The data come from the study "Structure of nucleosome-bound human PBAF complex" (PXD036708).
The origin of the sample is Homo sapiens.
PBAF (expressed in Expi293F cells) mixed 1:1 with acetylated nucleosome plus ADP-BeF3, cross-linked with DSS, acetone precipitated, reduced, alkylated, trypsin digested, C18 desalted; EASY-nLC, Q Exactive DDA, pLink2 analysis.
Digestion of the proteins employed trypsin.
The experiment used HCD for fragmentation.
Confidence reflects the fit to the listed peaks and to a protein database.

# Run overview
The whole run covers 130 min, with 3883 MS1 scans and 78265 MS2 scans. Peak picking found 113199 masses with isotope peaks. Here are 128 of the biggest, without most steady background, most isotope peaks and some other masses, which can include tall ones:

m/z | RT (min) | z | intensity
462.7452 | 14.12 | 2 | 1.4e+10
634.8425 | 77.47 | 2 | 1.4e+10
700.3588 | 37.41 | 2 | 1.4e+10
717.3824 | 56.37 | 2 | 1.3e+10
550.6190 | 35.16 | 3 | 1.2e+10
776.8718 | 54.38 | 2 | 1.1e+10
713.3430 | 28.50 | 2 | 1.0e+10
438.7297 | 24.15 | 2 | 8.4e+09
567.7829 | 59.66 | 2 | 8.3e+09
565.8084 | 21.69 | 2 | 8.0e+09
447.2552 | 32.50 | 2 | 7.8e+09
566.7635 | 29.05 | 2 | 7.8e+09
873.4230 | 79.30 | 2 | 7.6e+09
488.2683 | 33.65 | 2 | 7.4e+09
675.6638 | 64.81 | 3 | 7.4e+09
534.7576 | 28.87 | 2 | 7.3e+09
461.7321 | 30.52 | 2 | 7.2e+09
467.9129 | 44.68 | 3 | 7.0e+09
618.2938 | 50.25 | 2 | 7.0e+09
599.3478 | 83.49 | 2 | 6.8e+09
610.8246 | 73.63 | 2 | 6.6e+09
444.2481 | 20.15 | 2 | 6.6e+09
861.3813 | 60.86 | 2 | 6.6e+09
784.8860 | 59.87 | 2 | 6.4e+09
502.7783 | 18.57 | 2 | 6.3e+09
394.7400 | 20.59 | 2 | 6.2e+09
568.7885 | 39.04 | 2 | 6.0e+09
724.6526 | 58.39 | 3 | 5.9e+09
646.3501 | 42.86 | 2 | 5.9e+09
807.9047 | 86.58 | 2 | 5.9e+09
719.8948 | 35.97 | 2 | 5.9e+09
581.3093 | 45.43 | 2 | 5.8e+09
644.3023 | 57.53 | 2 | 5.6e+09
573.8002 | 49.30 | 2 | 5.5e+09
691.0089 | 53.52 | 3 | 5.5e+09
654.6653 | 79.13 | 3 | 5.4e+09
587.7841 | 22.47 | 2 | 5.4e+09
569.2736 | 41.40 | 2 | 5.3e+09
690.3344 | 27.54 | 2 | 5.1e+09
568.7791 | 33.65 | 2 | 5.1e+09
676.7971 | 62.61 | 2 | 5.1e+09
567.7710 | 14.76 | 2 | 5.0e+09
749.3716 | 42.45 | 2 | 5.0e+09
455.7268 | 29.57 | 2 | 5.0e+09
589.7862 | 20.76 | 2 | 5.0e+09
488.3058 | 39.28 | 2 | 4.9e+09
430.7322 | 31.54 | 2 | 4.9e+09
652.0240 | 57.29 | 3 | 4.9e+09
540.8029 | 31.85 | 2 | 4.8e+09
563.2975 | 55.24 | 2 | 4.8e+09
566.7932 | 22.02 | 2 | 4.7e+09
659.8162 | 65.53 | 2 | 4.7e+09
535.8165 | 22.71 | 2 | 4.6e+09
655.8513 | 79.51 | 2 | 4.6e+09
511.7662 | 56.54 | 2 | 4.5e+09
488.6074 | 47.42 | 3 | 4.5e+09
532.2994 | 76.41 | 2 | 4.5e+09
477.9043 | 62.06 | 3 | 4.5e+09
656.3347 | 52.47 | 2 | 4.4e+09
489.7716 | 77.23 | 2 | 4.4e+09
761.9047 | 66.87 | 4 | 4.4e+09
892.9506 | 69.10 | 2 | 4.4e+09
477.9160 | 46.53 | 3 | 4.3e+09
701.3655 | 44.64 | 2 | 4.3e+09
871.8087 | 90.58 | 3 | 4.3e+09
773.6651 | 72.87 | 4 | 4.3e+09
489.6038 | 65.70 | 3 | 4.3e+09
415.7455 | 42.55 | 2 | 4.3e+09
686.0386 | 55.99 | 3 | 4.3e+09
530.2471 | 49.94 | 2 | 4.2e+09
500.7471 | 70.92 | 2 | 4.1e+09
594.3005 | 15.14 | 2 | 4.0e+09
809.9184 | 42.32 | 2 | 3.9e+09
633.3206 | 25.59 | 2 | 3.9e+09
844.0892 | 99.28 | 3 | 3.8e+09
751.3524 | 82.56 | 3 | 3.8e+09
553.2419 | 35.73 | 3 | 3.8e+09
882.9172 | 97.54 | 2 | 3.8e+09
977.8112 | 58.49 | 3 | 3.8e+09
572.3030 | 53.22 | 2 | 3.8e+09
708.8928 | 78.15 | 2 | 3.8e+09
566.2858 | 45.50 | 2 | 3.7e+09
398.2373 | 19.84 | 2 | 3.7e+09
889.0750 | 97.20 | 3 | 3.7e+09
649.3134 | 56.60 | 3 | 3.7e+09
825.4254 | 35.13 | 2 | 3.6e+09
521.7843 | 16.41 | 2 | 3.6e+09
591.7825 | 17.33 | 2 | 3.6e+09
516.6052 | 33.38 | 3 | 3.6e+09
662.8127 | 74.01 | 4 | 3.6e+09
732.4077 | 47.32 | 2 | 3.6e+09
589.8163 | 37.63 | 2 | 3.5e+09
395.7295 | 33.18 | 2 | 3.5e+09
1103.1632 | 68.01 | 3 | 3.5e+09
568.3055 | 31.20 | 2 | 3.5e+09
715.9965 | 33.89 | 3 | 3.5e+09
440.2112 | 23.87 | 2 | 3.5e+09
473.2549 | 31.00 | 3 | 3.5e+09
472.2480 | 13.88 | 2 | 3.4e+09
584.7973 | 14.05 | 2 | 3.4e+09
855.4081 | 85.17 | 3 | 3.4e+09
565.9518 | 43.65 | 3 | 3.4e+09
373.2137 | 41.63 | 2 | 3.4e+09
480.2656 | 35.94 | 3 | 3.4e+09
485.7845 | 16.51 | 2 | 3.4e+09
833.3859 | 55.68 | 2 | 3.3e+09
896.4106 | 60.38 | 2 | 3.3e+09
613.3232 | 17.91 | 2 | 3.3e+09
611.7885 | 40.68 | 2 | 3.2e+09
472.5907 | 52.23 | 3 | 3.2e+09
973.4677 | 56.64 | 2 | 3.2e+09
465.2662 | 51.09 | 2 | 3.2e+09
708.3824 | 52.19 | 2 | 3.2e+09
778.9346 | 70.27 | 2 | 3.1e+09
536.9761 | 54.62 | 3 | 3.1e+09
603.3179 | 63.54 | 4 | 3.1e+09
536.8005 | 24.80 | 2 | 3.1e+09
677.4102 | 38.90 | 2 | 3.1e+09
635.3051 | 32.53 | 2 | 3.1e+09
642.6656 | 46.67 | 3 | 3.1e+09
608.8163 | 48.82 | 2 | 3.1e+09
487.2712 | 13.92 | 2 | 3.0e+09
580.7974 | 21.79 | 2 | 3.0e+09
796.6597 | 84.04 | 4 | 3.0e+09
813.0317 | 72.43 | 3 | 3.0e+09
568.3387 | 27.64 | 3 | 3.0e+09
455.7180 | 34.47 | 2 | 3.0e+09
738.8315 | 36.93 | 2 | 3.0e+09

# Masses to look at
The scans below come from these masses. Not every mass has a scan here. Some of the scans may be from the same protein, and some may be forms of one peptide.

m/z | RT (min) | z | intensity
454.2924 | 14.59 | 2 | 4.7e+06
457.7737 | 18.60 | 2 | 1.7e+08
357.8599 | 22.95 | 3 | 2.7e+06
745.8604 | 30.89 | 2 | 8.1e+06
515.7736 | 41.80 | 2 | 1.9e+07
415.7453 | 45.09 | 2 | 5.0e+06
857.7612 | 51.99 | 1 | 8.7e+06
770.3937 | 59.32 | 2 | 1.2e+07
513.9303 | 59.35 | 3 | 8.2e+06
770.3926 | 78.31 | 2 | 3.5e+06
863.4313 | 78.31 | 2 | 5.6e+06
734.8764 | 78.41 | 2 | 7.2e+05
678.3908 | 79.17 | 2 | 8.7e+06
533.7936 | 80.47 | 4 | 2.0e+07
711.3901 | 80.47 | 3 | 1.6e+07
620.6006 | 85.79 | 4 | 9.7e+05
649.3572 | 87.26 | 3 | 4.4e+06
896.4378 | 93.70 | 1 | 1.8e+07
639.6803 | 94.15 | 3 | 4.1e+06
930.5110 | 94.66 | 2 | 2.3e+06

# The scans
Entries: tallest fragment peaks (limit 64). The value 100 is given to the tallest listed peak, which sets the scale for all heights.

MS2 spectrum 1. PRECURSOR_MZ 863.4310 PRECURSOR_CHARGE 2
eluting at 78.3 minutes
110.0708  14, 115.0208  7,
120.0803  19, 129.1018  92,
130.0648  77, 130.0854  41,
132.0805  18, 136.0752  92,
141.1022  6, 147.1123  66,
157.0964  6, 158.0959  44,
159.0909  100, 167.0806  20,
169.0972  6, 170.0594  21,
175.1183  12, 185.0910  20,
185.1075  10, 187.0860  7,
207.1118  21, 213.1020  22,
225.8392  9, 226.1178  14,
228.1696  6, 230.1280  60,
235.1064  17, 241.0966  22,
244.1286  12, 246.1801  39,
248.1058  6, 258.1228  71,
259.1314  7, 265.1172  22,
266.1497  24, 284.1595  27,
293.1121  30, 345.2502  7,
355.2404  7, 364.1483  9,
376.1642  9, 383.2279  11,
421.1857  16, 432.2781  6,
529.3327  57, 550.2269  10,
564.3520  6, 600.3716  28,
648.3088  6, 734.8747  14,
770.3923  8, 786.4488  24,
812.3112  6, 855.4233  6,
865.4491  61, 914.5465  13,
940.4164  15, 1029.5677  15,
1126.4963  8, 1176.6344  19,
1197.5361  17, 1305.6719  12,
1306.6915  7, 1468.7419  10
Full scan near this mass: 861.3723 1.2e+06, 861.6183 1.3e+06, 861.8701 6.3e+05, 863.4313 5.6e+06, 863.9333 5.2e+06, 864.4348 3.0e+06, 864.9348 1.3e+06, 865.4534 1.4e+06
Annotated peaks: 147.1123 [y1 +K], 246.1801 [y2 +V], 345.2502 [y3 +V], 432.2781 [y4 +S], 529.3327 [y5 +P], 600.3716 [y6 +A], 786.4488 [y7 +W], 914.5465 [y8 +K], 1029.5677 [y9 +D], 1176.6344 [y10 +F], 1305.6719 [y11 +E], 1468.7419 [y12 +Y], 734.8747 [y12^2], 770.3923 [y13^2 +A], 258.1228 [b2 +WA], 421.1857 [b3 +Y], 550.2269 [b4 +E], 940.4164 [b7 +FDK], 1126.4963 [b8 +W], 1197.5361 [b9 +A], 129.1018 [y1-H2O], 130.0854 [y1-NH3], 228.1696 [y2-H2O], 230.1280 [a2], 141.1022 [AP-CO internal], 157.0964 [PS-CO internal], 167.0806 [PS-H2O internal], 169.0972 [AP internal], 185.0910 [PS internal], 207.1118 [AY-CO internal], 235.1064 [AY internal], 244.1286 [DK internal], 265.1172 [YE-CO internal], 266.1497 [PSV-H2O internal], 284.1595 [PSV internal], 293.1121 [YE internal], 364.1483 [AYE internal], 383.2279 [PSVV internal], 120.0803 [immonium F], 136.0752 [immonium Y], 159.0909 [immonium W]
Candidate peptides:
1) WAYEFDKWAPSVVK 0.99

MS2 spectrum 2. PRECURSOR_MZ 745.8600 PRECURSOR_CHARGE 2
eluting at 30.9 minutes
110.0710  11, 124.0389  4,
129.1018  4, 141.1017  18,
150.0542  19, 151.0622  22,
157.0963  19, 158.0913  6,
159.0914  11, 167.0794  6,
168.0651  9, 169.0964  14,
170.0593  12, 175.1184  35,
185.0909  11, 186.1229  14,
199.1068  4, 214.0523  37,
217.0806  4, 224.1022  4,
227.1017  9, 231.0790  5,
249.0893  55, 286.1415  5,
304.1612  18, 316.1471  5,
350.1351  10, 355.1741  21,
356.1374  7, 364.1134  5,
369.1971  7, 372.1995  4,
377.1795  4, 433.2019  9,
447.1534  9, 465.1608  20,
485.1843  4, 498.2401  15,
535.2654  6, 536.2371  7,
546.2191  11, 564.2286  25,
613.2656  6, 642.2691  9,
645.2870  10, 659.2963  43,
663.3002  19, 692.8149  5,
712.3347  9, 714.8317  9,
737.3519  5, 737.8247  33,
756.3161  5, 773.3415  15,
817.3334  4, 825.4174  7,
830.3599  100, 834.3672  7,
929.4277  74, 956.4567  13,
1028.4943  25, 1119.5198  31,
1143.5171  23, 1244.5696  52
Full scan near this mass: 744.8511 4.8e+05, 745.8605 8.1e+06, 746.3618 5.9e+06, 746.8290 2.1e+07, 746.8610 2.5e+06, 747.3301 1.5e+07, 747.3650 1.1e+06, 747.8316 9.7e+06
Annotated peaks: 175.1184 [y1 +R], 369.1971 [y3 +GH], 498.2401 [y4 +E], 613.2656 [y5 +D], 712.3347 [y6 +V], 825.4174 [y7 +I], 956.4567 [y8 +M], 1119.5198 [y9 +Y], 372.1995 [b2 +WK(+57.02)], 535.2654 [b3 +Y], 158.0913 [y1-NH3], 355.1741 [b2-NH3], 737.3519 [p-NH3^2], 110.0710 [immonium H], 159.0914 [immonium W]
Candidate peptides:
1) WK(+57.02)YMIVDEGHR 0.45
2) (+57.02)-WKYMIVDEGHR 0.25

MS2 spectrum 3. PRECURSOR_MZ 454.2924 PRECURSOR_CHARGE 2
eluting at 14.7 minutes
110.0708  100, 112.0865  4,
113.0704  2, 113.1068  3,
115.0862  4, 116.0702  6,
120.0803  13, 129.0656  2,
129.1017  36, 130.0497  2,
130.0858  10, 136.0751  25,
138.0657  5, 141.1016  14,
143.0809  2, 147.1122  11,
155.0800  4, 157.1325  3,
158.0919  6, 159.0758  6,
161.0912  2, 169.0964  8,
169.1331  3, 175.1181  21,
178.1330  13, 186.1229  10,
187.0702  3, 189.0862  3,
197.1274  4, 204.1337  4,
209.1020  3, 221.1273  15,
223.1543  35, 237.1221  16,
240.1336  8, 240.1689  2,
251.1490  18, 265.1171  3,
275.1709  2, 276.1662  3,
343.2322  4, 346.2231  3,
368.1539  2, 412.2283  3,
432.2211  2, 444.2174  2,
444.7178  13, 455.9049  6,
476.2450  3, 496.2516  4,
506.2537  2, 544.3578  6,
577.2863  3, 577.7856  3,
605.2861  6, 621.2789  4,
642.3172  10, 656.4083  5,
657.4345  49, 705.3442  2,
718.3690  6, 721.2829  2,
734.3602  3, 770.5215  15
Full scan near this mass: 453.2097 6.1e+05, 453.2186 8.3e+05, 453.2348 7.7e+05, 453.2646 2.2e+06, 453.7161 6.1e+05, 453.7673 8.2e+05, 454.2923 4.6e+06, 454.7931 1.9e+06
Annotated peaks: 175.1181 [y1 +R], 544.3578 [y4 +AK(+57.02)I], 657.4345 [y5 +L], 770.5215 [y6 +I], 251.1490 [b2 +HI], 158.0919 [y1-NH3], 346.2231 [b3-H2O], 223.1543 [a2], 110.0708 [immonium H], 112.0865 [immonium R-NH3]
Candidate peptides:
1) HILAK(+57.02)IR 0.60

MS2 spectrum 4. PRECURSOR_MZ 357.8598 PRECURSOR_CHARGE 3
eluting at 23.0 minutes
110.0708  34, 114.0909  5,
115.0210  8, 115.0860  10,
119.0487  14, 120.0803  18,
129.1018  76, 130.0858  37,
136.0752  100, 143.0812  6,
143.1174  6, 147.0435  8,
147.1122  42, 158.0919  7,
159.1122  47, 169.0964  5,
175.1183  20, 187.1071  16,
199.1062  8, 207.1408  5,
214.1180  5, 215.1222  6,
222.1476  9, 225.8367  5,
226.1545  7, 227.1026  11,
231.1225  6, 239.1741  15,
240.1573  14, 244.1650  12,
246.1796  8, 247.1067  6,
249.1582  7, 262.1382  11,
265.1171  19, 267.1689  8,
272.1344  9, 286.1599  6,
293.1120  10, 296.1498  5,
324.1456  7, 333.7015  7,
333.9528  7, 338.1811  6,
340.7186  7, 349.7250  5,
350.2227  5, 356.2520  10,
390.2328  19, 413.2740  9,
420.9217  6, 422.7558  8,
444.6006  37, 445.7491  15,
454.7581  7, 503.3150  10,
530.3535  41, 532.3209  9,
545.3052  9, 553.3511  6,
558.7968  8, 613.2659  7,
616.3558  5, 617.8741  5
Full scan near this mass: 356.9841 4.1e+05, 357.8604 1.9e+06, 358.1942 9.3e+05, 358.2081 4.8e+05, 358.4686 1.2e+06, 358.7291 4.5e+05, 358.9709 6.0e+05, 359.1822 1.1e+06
Annotated peaks: 147.1122 [y1 +K], 262.1382 [y2 +D], 390.2328 [y3 +K], 503.3150 [y4 +I], 454.7581 [y7^2 +EYI], 293.1120 [b2 +YE], 129.1018 [y1-H2O], 130.0858 [y1-NH3], 187.1071 [y3-NH3^2], 445.7491 [y7-H2O^2], 265.1171 [a2], 136.0752 [immonium Y]
Candidate peptides:
1) YEYIIKDK 0.99

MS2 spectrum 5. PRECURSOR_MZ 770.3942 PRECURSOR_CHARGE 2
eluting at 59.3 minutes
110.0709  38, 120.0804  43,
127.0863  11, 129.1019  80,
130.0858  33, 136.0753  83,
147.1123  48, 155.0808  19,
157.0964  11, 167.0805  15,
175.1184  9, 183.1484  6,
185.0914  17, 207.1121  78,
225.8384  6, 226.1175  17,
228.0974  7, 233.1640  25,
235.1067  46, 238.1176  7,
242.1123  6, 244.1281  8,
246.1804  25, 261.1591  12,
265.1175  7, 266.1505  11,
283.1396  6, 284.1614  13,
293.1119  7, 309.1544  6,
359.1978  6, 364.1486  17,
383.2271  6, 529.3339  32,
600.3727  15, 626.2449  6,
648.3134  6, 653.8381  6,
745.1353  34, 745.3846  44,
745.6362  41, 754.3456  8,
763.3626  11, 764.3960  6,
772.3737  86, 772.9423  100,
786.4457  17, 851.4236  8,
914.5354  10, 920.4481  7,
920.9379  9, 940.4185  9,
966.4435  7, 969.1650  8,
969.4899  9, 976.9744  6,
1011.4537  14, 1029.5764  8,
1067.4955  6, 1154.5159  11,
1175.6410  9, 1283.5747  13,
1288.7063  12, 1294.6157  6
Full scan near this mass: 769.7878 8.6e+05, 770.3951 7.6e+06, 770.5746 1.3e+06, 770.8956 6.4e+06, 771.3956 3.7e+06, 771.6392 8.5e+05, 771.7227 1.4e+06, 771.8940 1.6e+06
Compared with scan 1, the neutral mass is about 186.07 Da lighter. Shared peaks include scan 1's y1, y2, y5, y6, y7, y8 and y9. Shifted by that mass: that scan's b3 to 235.1067 (b2 here), b4 to 364.1486 (b3 here), b7 to 754.3456 (b6 here), b8 to 940.4185 (b7 here), b9 to 1011.4537 (b8 here).
Annotated peaks: 147.1123 [y1 +K], 246.1804 [y2 +V], 529.3339 [y5 +PSV], 600.3727 [y6 +A], 786.4457 [y7 +W], 914.5354 [y8 +K], 1029.5764 [y9 +D], 235.1067 [b2 +AY], 364.1486 [b3 +E], 626.2449 [b5 +FD], 754.3456 [b6 +K], 940.4185 [b7 +W], 1011.4537 [b8 +A], 1294.6157 [b11 +PSV], 129.1019 [y1-H2O], 130.0858 [y1-NH3], 207.1121 [a2], 266.1505 [PSV-H2O internal], 284.1614 [PSV internal], 383.2271 [PSVV internal], 120.0804 [immonium F], 136.0753 [immonium Y]
Candidate peptides:
1) AYEFDKWAPSVVK 0.99

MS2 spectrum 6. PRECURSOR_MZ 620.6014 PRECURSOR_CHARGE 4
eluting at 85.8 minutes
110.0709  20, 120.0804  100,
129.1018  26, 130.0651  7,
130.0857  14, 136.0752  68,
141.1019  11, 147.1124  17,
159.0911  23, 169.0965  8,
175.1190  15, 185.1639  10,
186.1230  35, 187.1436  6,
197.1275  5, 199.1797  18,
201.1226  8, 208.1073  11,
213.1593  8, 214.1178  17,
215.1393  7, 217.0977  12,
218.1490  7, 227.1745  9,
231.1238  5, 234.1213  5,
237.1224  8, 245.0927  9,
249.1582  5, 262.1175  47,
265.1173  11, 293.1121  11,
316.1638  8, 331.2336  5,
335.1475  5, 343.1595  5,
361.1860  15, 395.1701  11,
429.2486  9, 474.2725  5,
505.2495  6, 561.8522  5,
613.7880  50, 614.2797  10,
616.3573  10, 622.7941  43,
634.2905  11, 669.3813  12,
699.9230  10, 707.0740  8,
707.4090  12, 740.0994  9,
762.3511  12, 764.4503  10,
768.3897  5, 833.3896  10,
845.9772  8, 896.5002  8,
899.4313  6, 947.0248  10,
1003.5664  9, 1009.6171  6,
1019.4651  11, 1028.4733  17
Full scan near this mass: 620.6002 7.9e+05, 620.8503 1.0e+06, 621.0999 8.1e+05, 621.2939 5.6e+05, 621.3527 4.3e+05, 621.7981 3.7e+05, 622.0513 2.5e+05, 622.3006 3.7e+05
Annotated peaks: 147.1124 [y1 +K], 218.1490 [y2 +A], 331.2336 [y3 +L], 1009.6171 [y8], 561.8522 [y9^2 +I], 699.9230 [y11^2 +YI], 764.4503 [y12^2 +E], 845.9772 [y13^2 +Y], 896.5002 [y14^2 +T], 947.0248 [y15^2 +T], 1003.5664 [y16^2 +L], 669.3813 [y16^3], 707.0740 [y17^3 +L], 740.0994 [y18^3 +V], 262.1175 [b2 +FN], 361.1860 [b3 +V], 474.2725 [b4 +L], 129.1018 [y1-H2O], 130.0857 [y1-NH3], 201.1226 [y2-NH3], 245.0927 [b2-NH3], 234.1213 [a2], 185.1639 [VL-CO internal], 186.1230 [NV-CO internal], 187.1436 [LT-CO internal], 197.1275 [LT-H2O internal], 199.1797 [LL-CO internal], 213.1593 [VL internal], 214.1178 [NV internal], 215.1393 [LT internal], 227.1745 [LL internal], 237.1224 [TY-CO internal], 265.1173 [TY internal], 293.1121 [YE internal], 110.0709 [immonium H], 120.0804 [immonium F], 136.0752 [immonium Y], 707.4090 [y17^3 13C]
Candidate peptides:
1) FNVLLTTYEYIIKDK(+57.02)HILAK 0.25
2) FNVLLTTYEYIIK(+57.02)DKHILAK 0.25
3) FNVLLTTYEYIIKDKH(+57.02)ILAK 0.20
4) FNVLLTTYEYIIKD(+57.02)KHILAK 0.05

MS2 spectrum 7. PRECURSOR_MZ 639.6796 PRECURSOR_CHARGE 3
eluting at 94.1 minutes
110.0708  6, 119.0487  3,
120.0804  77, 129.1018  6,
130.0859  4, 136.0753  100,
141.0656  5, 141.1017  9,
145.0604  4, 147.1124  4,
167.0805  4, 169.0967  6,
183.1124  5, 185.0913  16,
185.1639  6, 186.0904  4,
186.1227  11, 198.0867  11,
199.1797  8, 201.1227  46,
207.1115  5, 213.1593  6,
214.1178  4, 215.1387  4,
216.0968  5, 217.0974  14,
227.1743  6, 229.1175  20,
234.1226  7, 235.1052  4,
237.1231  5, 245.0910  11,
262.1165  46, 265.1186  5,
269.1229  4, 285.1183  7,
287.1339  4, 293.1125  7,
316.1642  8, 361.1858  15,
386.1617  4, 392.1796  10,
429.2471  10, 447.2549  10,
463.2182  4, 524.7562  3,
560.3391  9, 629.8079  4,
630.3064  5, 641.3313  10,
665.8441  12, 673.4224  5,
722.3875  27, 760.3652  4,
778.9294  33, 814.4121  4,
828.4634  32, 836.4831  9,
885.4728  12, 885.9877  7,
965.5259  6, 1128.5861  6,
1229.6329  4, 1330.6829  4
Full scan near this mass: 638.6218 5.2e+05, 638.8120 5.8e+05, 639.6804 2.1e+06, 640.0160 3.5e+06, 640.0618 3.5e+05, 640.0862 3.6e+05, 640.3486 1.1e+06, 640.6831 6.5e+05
Annotated peaks: 147.1124 [y1 +K], 447.2549 [y3 +K(+57.02)D], 560.3391 [y4 +I], 673.4224 [y5 +I], 836.4831 [y6 +Y], 965.5259 [y7 +E], 1128.5861 [y8 +Y], 1229.6329 [y9 +T], 1330.6829 [y10 +T], 665.8441 [y10^2], 722.3875 [y11^2 +L], 778.9294 [y12^2 +L], 262.1165 [b2 +FN], 361.1858 [b3 +V], 129.1018 [y1-H2O], 130.0859 [y1-NH3], 429.2471 [y3-H2O], 245.0910 [b2-NH3], 234.1226 [a2], 185.1639 [VL-CO internal], 186.1227 [NV-CO internal], 199.1797 [LL-CO internal], 213.1593 [VL internal], 214.1178 [NV internal], 215.1387 [LT internal], 227.1743 [LL internal], 237.1231 [TY-CO internal], 265.1186 [TY internal], 293.1125 [YE internal], 120.0804 [immonium F], 136.0753 [immonium Y]
Candidate peptides:
1) FNVLLTTYEYIIK(+57.02)DK 0.60
2) FNVLLTTYEYIIKD(+57.02)K 0.10

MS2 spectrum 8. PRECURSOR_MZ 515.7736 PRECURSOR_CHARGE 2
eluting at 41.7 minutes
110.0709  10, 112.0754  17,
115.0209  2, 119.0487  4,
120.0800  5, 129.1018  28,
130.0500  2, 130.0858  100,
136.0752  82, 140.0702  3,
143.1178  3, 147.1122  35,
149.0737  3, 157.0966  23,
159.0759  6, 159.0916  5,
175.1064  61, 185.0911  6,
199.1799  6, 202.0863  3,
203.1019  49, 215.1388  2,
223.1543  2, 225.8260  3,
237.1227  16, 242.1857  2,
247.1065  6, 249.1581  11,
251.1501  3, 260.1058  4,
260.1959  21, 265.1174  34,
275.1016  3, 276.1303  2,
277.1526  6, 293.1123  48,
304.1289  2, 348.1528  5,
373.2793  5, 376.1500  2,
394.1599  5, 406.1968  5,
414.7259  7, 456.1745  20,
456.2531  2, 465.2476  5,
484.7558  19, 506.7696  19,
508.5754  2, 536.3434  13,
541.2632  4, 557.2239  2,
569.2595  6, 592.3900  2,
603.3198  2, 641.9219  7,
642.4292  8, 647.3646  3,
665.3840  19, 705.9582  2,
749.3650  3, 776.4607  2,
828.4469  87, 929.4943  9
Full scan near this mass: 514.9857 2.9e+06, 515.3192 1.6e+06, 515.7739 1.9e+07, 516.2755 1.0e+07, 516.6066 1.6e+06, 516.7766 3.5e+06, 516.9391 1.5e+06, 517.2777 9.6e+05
Annotated peaks: 147.1122 [y1 +K], 260.1959 [y2 +I], 373.2793 [y3 +I], 536.3434 [y4 +Y], 665.3840 [y5 +E], 828.4469 [y6 +Y], 414.7259 [y6^2], 929.4943 [y7 +T], 465.2476 [y7^2], 203.1019 [b2 +TT], 129.1018 [y1-H2O], 130.0858 [y1-NH3], 242.1857 [y2-H2O], 185.0911 [b2-H2O], 348.1528 [b3-H2O], 175.1064 [a2], 506.7696 [p-H2O^2], 237.1227 [TY-CO internal], 247.1065 [TY-H2O internal], 249.1581 [YI-CO internal], 265.1174 [TY internal], 275.1016 [YE-H2O internal], 277.1526 [YI internal], 293.1123 [YE internal], 376.1500 [TYE-H2O internal], 394.1599 [TYE internal], 406.1968 [EYI internal], 456.1745 [YEY internal], 557.2239 [TYEY internal], 569.2595 [YEYI internal], 136.0752 [immonium Y]
Candidate peptides:
1) TTYEYIIK 0.99

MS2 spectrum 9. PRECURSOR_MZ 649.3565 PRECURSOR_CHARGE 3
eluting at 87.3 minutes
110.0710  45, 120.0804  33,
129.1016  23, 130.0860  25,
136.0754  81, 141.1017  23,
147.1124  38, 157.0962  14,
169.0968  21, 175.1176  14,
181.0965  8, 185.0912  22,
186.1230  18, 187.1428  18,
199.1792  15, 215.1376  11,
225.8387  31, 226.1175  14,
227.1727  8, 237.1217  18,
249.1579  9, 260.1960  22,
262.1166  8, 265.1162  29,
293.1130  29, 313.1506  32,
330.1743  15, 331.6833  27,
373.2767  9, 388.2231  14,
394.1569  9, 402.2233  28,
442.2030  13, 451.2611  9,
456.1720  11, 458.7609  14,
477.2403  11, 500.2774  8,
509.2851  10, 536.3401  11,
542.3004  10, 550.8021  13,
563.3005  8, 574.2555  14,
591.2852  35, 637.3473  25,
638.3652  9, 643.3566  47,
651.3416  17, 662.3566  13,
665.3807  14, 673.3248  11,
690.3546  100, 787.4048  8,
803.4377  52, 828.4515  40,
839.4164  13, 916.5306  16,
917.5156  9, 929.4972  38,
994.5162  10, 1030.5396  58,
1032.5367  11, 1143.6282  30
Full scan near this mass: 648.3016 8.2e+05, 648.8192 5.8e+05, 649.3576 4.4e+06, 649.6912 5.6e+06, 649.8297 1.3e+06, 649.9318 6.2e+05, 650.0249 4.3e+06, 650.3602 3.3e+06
Annotated peaks: 147.1124 [y1 +K], 260.1960 [y2 +I], 373.2767 [y3 +I], 187.1428 [y3^2], 536.3401 [y4 +Y], 665.3807 [y5 +E], 828.4515 [y6 +Y], 929.4972 [y7 +T], 1030.5396 [y8 +T], 1143.6282 [y9 +L], 330.1743 [b3 +SGK(+57.02)], 477.2403 [b4 +F], 591.2852 [b5 +N], 690.3546 [b6 +V], 803.4377 [b7 +L], 402.2233 [b7^2], 916.5306 [b8 +L], 458.7609 [b8^2], 509.2851 [b9^2 +T], 787.4048 [b13^2], 129.1016 [y1-H2O], 130.0860 [y1-NH3], 313.1506 [b3-NH3], 574.2555 [b5-NH3], 673.3248 [b6-NH3], 500.2774 [b9-H2O^2], 550.8021 [b10-H2O^2], 662.3566 [a6], 643.3566 [p-H2O^3], 199.1792 [LL-CO internal], 215.1376 [LT internal], 227.1727 [LL internal], 237.1217 [TY-CO internal], 262.1166 [FN internal], 265.1162 [TY internal], 293.1130 [YE internal], 394.1569 [TYE internal], 456.1720 [YEY internal], 120.0804 [immonium F], 136.0754 [immonium Y]
Candidate peptides:
1) SGK(+57.02)FNVLLTTYEYIIK 0.35
2) (+57.02)-SGKFNVLLTTYEYIIK 0.35

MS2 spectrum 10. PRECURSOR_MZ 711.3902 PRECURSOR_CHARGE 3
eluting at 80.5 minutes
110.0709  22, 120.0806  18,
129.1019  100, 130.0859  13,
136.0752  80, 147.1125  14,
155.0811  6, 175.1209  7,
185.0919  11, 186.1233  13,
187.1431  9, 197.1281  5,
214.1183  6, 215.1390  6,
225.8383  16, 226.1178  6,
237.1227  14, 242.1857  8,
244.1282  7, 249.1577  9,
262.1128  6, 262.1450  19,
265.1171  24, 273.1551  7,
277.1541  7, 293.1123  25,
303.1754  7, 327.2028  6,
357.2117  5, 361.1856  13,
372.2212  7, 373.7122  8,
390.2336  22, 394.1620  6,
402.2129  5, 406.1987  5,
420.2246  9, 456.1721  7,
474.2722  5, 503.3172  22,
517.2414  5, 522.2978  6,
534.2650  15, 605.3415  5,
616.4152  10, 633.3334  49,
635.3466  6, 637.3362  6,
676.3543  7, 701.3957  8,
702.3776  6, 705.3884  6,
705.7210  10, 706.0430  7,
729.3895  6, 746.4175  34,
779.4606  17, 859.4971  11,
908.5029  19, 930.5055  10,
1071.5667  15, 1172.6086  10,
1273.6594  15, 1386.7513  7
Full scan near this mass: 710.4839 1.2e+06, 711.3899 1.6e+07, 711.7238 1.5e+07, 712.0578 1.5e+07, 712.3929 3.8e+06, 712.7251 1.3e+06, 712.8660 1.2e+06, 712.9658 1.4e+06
Against scan 4, this peptide measures about 1060.59 Da heavier. The peaks in common include scan 4's y1, y3 and y4.
Annotated peaks: 147.1125 [y1 +K], 390.2336 [y3 +KD], 503.3172 [y4 +I], 779.4606 [y6 +YI], 908.5029 [y7 +E], 1071.5667 [y8 +Y], 1172.6086 [y9 +T], 1273.6594 [y10 +T], 637.3362 [y10^2], 1386.7513 [y11 +L], 930.5055 [y15^2], 273.1551 [b3 +SGK], 420.2246 [b4 +F], 534.2650 [b5 +N], 633.3334 [b6 +V], 746.4175 [b7 +L], 373.7122 [b7^2], 859.4971 [b8 +L], 129.1019 [y1-H2O], 130.0859 [y1-NH3], 244.1282 [y2-H2O], 372.2212 [y3-H2O], 402.2129 [b4-H2O], 517.2414 [b5-NH3], 729.3895 [b7-NH3], 522.2978 [b10-H2O^2], 605.3415 [a6], 705.3884 [p-H2O^3], 705.7210 [p-NH3^3], 186.1233 [GK internal], 187.1431 [LT-CO internal], 197.1281 [LT-H2O internal], 214.1183 [NV internal], 215.1390 [LT internal], 237.1227 [TY-CO internal], 242.1857 [IK internal], 249.1577 [YI-CO internal], 265.1171 [TY internal], 277.1541 [YI internal], 293.1123 [YE internal], 327.2028 [NVL internal], 357.2117 [IKD internal], 361.1856 [FNV internal], 394.1620 [TYE internal], 406.1987 [EYI internal], 456.1721 [YEY internal], 474.2722 [FNVL internal], 120.0806 [immonium F], 136.0752 [immonium Y]
Candidate peptides:
1) SGKFNVLLTTYEYIIKDK 0.99

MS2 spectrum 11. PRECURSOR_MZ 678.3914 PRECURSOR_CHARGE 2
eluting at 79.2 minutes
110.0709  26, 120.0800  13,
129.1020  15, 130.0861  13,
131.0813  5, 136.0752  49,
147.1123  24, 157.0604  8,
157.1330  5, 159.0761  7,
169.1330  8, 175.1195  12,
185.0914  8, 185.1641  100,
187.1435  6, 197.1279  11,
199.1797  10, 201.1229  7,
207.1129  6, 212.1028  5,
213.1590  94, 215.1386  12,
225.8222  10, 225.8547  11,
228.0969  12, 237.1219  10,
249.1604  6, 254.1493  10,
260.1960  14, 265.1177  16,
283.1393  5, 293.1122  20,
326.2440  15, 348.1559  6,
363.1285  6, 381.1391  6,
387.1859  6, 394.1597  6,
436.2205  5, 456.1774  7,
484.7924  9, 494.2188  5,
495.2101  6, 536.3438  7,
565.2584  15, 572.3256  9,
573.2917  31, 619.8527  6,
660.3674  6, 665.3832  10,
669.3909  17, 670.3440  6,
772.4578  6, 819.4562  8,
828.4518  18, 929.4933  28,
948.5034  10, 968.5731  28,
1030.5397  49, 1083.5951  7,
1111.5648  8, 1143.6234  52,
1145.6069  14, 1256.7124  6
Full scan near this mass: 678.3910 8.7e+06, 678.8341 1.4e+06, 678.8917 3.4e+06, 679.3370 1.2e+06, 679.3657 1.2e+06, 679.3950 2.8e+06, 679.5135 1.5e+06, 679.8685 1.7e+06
Compared with scan 8, the neutral mass is about 325.24 Da heavier. Recurring here: that scan's y1, y2, y4, y5, y6 and y7.
Annotated peaks: 147.1123 [y1 +K], 260.1960 [y2 +I], 536.3438 [y4 +YI], 665.3832 [y5 +E], 828.4518 [y6 +Y], 929.4933 [y7 +T], 1030.5397 [y8 +T], 1143.6234 [y9 +L], 572.3256 [y9^2], 1256.7124 [y10 +L], 213.1590 [b2 +VL], 326.2440 [b3 +L], 129.1020 [y1-H2O], 130.0861 [y1-NH3], 619.8527 [y10-H2O^2], 185.1641 [a2], 669.3909 [p-H2O^2], 187.1435 [LT-CO internal], 197.1279 [LT-H2O internal], 215.1386 [LT internal], 237.1219 [TY-CO internal], 265.1177 [TY internal], 293.1122 [YE internal], 394.1597 [TYE internal], 456.1774 [YEY internal], 495.2101 [TTYE internal], 136.0752 [immonium Y]
Candidate peptides:
1) VLLTTYEYIIK 0.99

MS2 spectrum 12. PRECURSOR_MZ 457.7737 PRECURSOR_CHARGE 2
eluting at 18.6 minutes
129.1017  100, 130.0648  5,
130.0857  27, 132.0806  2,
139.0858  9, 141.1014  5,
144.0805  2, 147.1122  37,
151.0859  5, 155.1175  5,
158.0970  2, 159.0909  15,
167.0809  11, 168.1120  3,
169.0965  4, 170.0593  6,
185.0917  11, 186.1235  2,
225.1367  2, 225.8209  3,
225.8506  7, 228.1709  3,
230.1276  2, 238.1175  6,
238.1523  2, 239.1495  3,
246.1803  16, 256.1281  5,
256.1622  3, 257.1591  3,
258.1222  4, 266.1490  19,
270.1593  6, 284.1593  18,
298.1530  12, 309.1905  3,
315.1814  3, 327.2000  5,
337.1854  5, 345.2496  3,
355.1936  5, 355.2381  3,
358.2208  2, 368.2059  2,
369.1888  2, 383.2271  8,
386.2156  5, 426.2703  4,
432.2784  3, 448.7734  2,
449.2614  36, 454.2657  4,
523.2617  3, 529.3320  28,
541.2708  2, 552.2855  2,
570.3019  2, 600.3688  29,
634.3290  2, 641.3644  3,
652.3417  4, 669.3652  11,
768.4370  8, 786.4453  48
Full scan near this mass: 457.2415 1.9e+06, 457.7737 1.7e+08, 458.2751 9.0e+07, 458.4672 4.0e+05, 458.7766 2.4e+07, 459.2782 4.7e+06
Against scan 5, the neutral mass is about 625.24 Da lighter. The peaks in common include that scan's y1, y2, y5, y6 and y7. Moved by the same mass: that scan's b7 to 315.1814 (b2 here), b8 to 386.2156 (b3 here), b11 to 669.3652 (b6 here).
Annotated peaks: 147.1122 [y1 +K], 246.1803 [y2 +V], 345.2496 [y3 +V], 432.2784 [y4 +S], 529.3320 [y5 +P], 600.3688 [y6 +A], 786.4453 [y7 +W], 315.1814 [b2 +KW], 386.2156 [b3 +A], 570.3019 [b5 +PS], 669.3652 [b6 +V], 768.4370 [b7 +V], 129.1017 [y1-H2O], 130.0857 [y1-NH3], 228.1709 [y2-H2O], 256.1622 [y5-H2O^2], 298.1530 [b2-NH3], 368.2059 [b3-H2O], 369.1888 [b3-NH3], 552.2855 [b5-H2O], 652.3417 [b6-NH3], 358.2208 [a3], 448.7734 [p-H2O^2], 449.2614 [p-NH3^2], 141.1014 [AP-CO internal], 167.0809 [PS-H2O internal], 169.0965 [AP internal], 185.0917 [PS internal], 230.1276 [WA-CO internal], 238.1175 [APS-H2O internal], 256.1281 [APS internal], 258.1222 [WA internal], 266.1490 [PSV-H2O internal], 284.1593 [PSV internal], 355.1936 [APSV internal], 383.2271 [PSVV internal], 159.0909 [immonium W]
Candidate peptides:
1) KWAPSVVK 0.99

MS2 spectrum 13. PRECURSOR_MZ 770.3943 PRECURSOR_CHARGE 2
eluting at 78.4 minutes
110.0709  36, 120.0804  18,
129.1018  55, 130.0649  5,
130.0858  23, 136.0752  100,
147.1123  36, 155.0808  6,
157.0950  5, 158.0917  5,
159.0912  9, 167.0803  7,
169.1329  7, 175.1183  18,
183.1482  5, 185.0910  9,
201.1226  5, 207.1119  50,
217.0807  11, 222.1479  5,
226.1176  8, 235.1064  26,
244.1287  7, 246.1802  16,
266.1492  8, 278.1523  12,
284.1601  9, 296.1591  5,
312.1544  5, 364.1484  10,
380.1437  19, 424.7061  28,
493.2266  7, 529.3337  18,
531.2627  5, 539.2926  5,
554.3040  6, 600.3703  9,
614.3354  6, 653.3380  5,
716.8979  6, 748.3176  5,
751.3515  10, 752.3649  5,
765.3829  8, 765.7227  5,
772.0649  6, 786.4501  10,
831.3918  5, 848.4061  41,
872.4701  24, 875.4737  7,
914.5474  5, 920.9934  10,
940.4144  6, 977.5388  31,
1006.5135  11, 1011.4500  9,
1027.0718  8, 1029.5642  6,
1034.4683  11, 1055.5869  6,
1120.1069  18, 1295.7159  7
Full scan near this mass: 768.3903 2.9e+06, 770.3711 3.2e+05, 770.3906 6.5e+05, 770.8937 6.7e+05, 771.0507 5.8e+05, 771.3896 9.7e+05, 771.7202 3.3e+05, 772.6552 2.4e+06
Same precursor as scan 5, but 19 min later. Shared peaks include scan 5's b8, y1, y2, y5, y6, y7, y8 and y9.
Annotated peaks: 147.1123 [y1 +K], 246.1802 [y2 +V], 529.3337 [y5 +PSV], 600.3703 [y6 +A], 786.4501 [y7 +W], 914.5474 [y8 +K], 1029.5642 [y9 +D], 653.3380 [y11^2 +EF], 235.1064 [b2 +AY], 364.1484 [b3 +E], 940.4144 [b7], 1011.4500 [b8 +A], 129.1018 [y1-H2O], 130.0858 [y1-NH3], 207.1119 [a2], 157.0950 [PS-CO internal], 167.0803 [PS-H2O internal], 185.0910 [PS internal], 244.1287 [DK internal], 266.1492 [PSV-H2O internal], 284.1601 [PSV internal], 120.0804 [immonium F], 136.0752 [immonium Y], 159.0912 [immonium W]
Candidate peptides:
1) AYEFDKWAPSVVK 0.99

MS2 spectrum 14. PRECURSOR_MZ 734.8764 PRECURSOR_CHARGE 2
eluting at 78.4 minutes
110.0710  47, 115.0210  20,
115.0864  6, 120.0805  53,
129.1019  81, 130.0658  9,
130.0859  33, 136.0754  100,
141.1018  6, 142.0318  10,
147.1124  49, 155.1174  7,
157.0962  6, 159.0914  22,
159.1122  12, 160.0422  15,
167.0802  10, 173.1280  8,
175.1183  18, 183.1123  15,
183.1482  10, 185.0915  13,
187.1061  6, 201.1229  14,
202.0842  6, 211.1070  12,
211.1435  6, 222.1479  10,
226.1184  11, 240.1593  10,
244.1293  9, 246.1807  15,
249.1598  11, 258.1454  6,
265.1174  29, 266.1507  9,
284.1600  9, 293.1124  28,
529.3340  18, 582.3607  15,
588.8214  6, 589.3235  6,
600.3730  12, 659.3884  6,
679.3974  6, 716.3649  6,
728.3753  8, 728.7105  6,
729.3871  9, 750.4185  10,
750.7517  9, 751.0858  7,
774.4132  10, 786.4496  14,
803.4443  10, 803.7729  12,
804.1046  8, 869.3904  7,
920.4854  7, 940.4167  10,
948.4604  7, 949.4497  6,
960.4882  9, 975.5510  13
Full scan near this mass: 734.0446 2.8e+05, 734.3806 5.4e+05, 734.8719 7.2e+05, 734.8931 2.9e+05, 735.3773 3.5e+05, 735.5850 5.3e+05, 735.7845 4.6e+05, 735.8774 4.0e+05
Against scan 5, the neutral mass is about 71.04 Da lighter. Recurring here: that scan's y1, y2, y5, y6 and y7. Shifted by that mass: that scan's b3 to 293.1124 (b2 here), b8 to 940.4167 (b7 here).
Annotated peaks: 147.1124 [y1 +K], 246.1807 [y2 +V], 529.3340 [y5 +PSV], 600.3730 [y6 +A], 786.4496 [y7 +W], 588.8214 [y10^2 +FDK], 293.1124 [b2 +YE], 940.4167 [b7], 129.1019 [y1-H2O], 130.0859 [y1-NH3], 582.3607 [y6-H2O], 265.1174 [a2], 157.0962 [PS-CO internal], 159.1122 [SV-CO internal], 167.0802 [PS-H2O internal], 185.0915 [PS internal], 187.1061 [SV internal], 244.1293 [DK internal], 266.1507 [PSV-H2O internal], 284.1600 [PSV internal], 120.0805 [immonium F], 136.0754 [immonium Y], 159.0914 [immonium W], 589.3235 [y10^2 13C]
Candidate peptides:
1) YEFDKWAPSVVK 0.99

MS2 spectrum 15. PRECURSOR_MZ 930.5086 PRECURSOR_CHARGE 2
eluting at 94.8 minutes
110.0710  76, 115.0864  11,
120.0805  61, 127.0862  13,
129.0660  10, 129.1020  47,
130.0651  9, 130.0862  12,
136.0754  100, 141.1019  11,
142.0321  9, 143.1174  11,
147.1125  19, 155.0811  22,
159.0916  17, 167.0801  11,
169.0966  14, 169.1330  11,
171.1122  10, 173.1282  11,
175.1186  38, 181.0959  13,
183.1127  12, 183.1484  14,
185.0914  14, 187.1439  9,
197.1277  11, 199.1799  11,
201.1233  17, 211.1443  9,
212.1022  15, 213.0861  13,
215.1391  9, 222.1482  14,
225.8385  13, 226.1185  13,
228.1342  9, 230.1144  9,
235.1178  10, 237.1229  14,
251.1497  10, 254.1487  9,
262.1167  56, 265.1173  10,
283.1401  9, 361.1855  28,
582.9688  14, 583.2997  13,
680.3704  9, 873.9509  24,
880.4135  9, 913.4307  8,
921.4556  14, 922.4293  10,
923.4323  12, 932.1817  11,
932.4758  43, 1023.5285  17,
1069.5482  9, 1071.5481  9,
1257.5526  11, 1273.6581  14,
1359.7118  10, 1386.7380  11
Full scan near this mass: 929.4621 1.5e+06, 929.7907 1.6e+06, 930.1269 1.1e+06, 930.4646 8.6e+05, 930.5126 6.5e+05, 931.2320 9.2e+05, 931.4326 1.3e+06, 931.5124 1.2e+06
Relative to scan 10, the neutral mass is about 272.15 Da lighter. Shared peaks include scan 10's y1, y8, y10 and y11. Shifted by that mass: that scan's b5 to 262.1167 (b2 here), b6 to 361.1855 (b3 here).
Annotated peaks: 147.1125 [y1 +K], 1071.5481 [y8], 1273.6581 [y10 +TT], 1386.7380 [y11 +L], 262.1167 [b2 +FN], 361.1855 [b3 +V], 129.1020 [y1-H2O], 130.0862 [y1-NH3], 120.0805 [immonium F], 136.0754 [immonium Y]
Candidate peptides:
1) FNVLLTTYEYIIKDK 0.90

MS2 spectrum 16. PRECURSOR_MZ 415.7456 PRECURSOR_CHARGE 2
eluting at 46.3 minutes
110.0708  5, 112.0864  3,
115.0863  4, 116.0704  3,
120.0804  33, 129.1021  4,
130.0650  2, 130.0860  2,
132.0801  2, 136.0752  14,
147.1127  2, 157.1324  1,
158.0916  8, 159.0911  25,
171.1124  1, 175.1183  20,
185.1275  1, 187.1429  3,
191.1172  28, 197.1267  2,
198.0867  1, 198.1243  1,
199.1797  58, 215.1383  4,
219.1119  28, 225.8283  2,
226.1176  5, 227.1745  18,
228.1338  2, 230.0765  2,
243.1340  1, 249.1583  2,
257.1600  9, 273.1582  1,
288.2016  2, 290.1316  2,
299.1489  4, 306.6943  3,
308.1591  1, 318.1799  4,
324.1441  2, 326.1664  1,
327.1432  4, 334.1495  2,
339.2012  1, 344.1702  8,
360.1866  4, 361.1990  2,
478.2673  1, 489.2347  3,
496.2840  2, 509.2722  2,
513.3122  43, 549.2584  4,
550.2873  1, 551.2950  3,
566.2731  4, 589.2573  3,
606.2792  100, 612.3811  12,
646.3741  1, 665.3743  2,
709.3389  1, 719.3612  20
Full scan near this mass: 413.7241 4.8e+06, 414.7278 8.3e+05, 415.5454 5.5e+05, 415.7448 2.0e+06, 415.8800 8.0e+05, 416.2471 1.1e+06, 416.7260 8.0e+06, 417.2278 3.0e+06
Annotated peaks: 175.1183 [y1 +R], 288.2016 [y2 +L], 513.3122 [y4 +PQ], 257.1600 [y4^2], 612.3811 [y5 +V], 306.6943 [y5^2], 219.1119 [b2 +AF], 318.1799 [b3 +V], 158.0916 [y1-NH3], 496.2840 [y4-NH3], 191.1172 [a2], 339.2012 [PQL internal], 112.0864 [immonium R-NH3], 120.0804 [immonium F]
Candidate peptides:
1) AFVPQLR 0.80

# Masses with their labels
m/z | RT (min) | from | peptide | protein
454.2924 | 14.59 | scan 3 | HILAK(+57.02)IR (uncertain) | SMARCA4 (or a close relative), if the peptide is right
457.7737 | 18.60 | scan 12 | KWAPSVVK | SMARCA4 (or a close relative)
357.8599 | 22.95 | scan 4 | YEYIIKDK | SMARCA4 (or a close relative)
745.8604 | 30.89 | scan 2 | WK(+57.02)YMIVDEGHR (only a guess) | SMARCA4 (or a close relative), if the peptide is right
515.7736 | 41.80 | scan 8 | TTYEYIIK | SMARCA4 (or a close relative)
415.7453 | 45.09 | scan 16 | AFVPQLR (uncertain) | SMARCA4, if the peptide is right
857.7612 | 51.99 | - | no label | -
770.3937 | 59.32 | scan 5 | AYEFDKWAPSVVK | SMARCA4
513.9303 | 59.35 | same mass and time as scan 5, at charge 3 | AYEFDKWAPSVVK | SMARCA4
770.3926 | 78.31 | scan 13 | AYEFDKWAPSVVK | SMARCA4
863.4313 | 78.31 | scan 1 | WAYEFDKWAPSVVK | SMARCA4
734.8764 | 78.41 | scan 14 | YEFDKWAPSVVK | SMARCA4 (or a close relative)
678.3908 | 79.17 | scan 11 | VLLTTYEYIIK | SMARCA4 (or a close relative)
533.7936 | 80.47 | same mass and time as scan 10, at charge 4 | SGKFNVLLTTYEYIIKDK | SMARCA4 (or a close relative)
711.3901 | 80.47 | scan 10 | SGKFNVLLTTYEYIIKDK | SMARCA4 (or a close relative)
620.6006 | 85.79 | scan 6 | FNVLLTTYEYIIKDK(+57.02)HILAK (only a guess) | SMARCA4 (or a close relative), if the peptide is right
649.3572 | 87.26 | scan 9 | SGK(+57.02)FNVLLTTYEYIIK (only a guess) | SMARCA4 (or a close relative), if the peptide is right
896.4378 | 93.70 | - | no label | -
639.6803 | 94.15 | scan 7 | FNVLLTTYEYIIK(+57.02)DK (uncertain) | SMARCA4 (or a close relative), if the peptide is right
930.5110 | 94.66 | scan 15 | FNVLLTTYEYIIKDK | SMARCA4 (or a close relative)

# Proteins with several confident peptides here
- Scans 1, 4, 5, 8, 10, 11, 12, 13, 14 and 15: 9 peptides of SWI/SNF-related matrix-associated actin-dependent regulator of chromatin subfamily A member 4 (SMARCA4, P51532). These scans cover residues 818-831 and 850-867 of its 1647 residues. 7 of the peptides could also come from a close relative. Scans 2, 3, 6, 7, 9 and 16 may belong here too.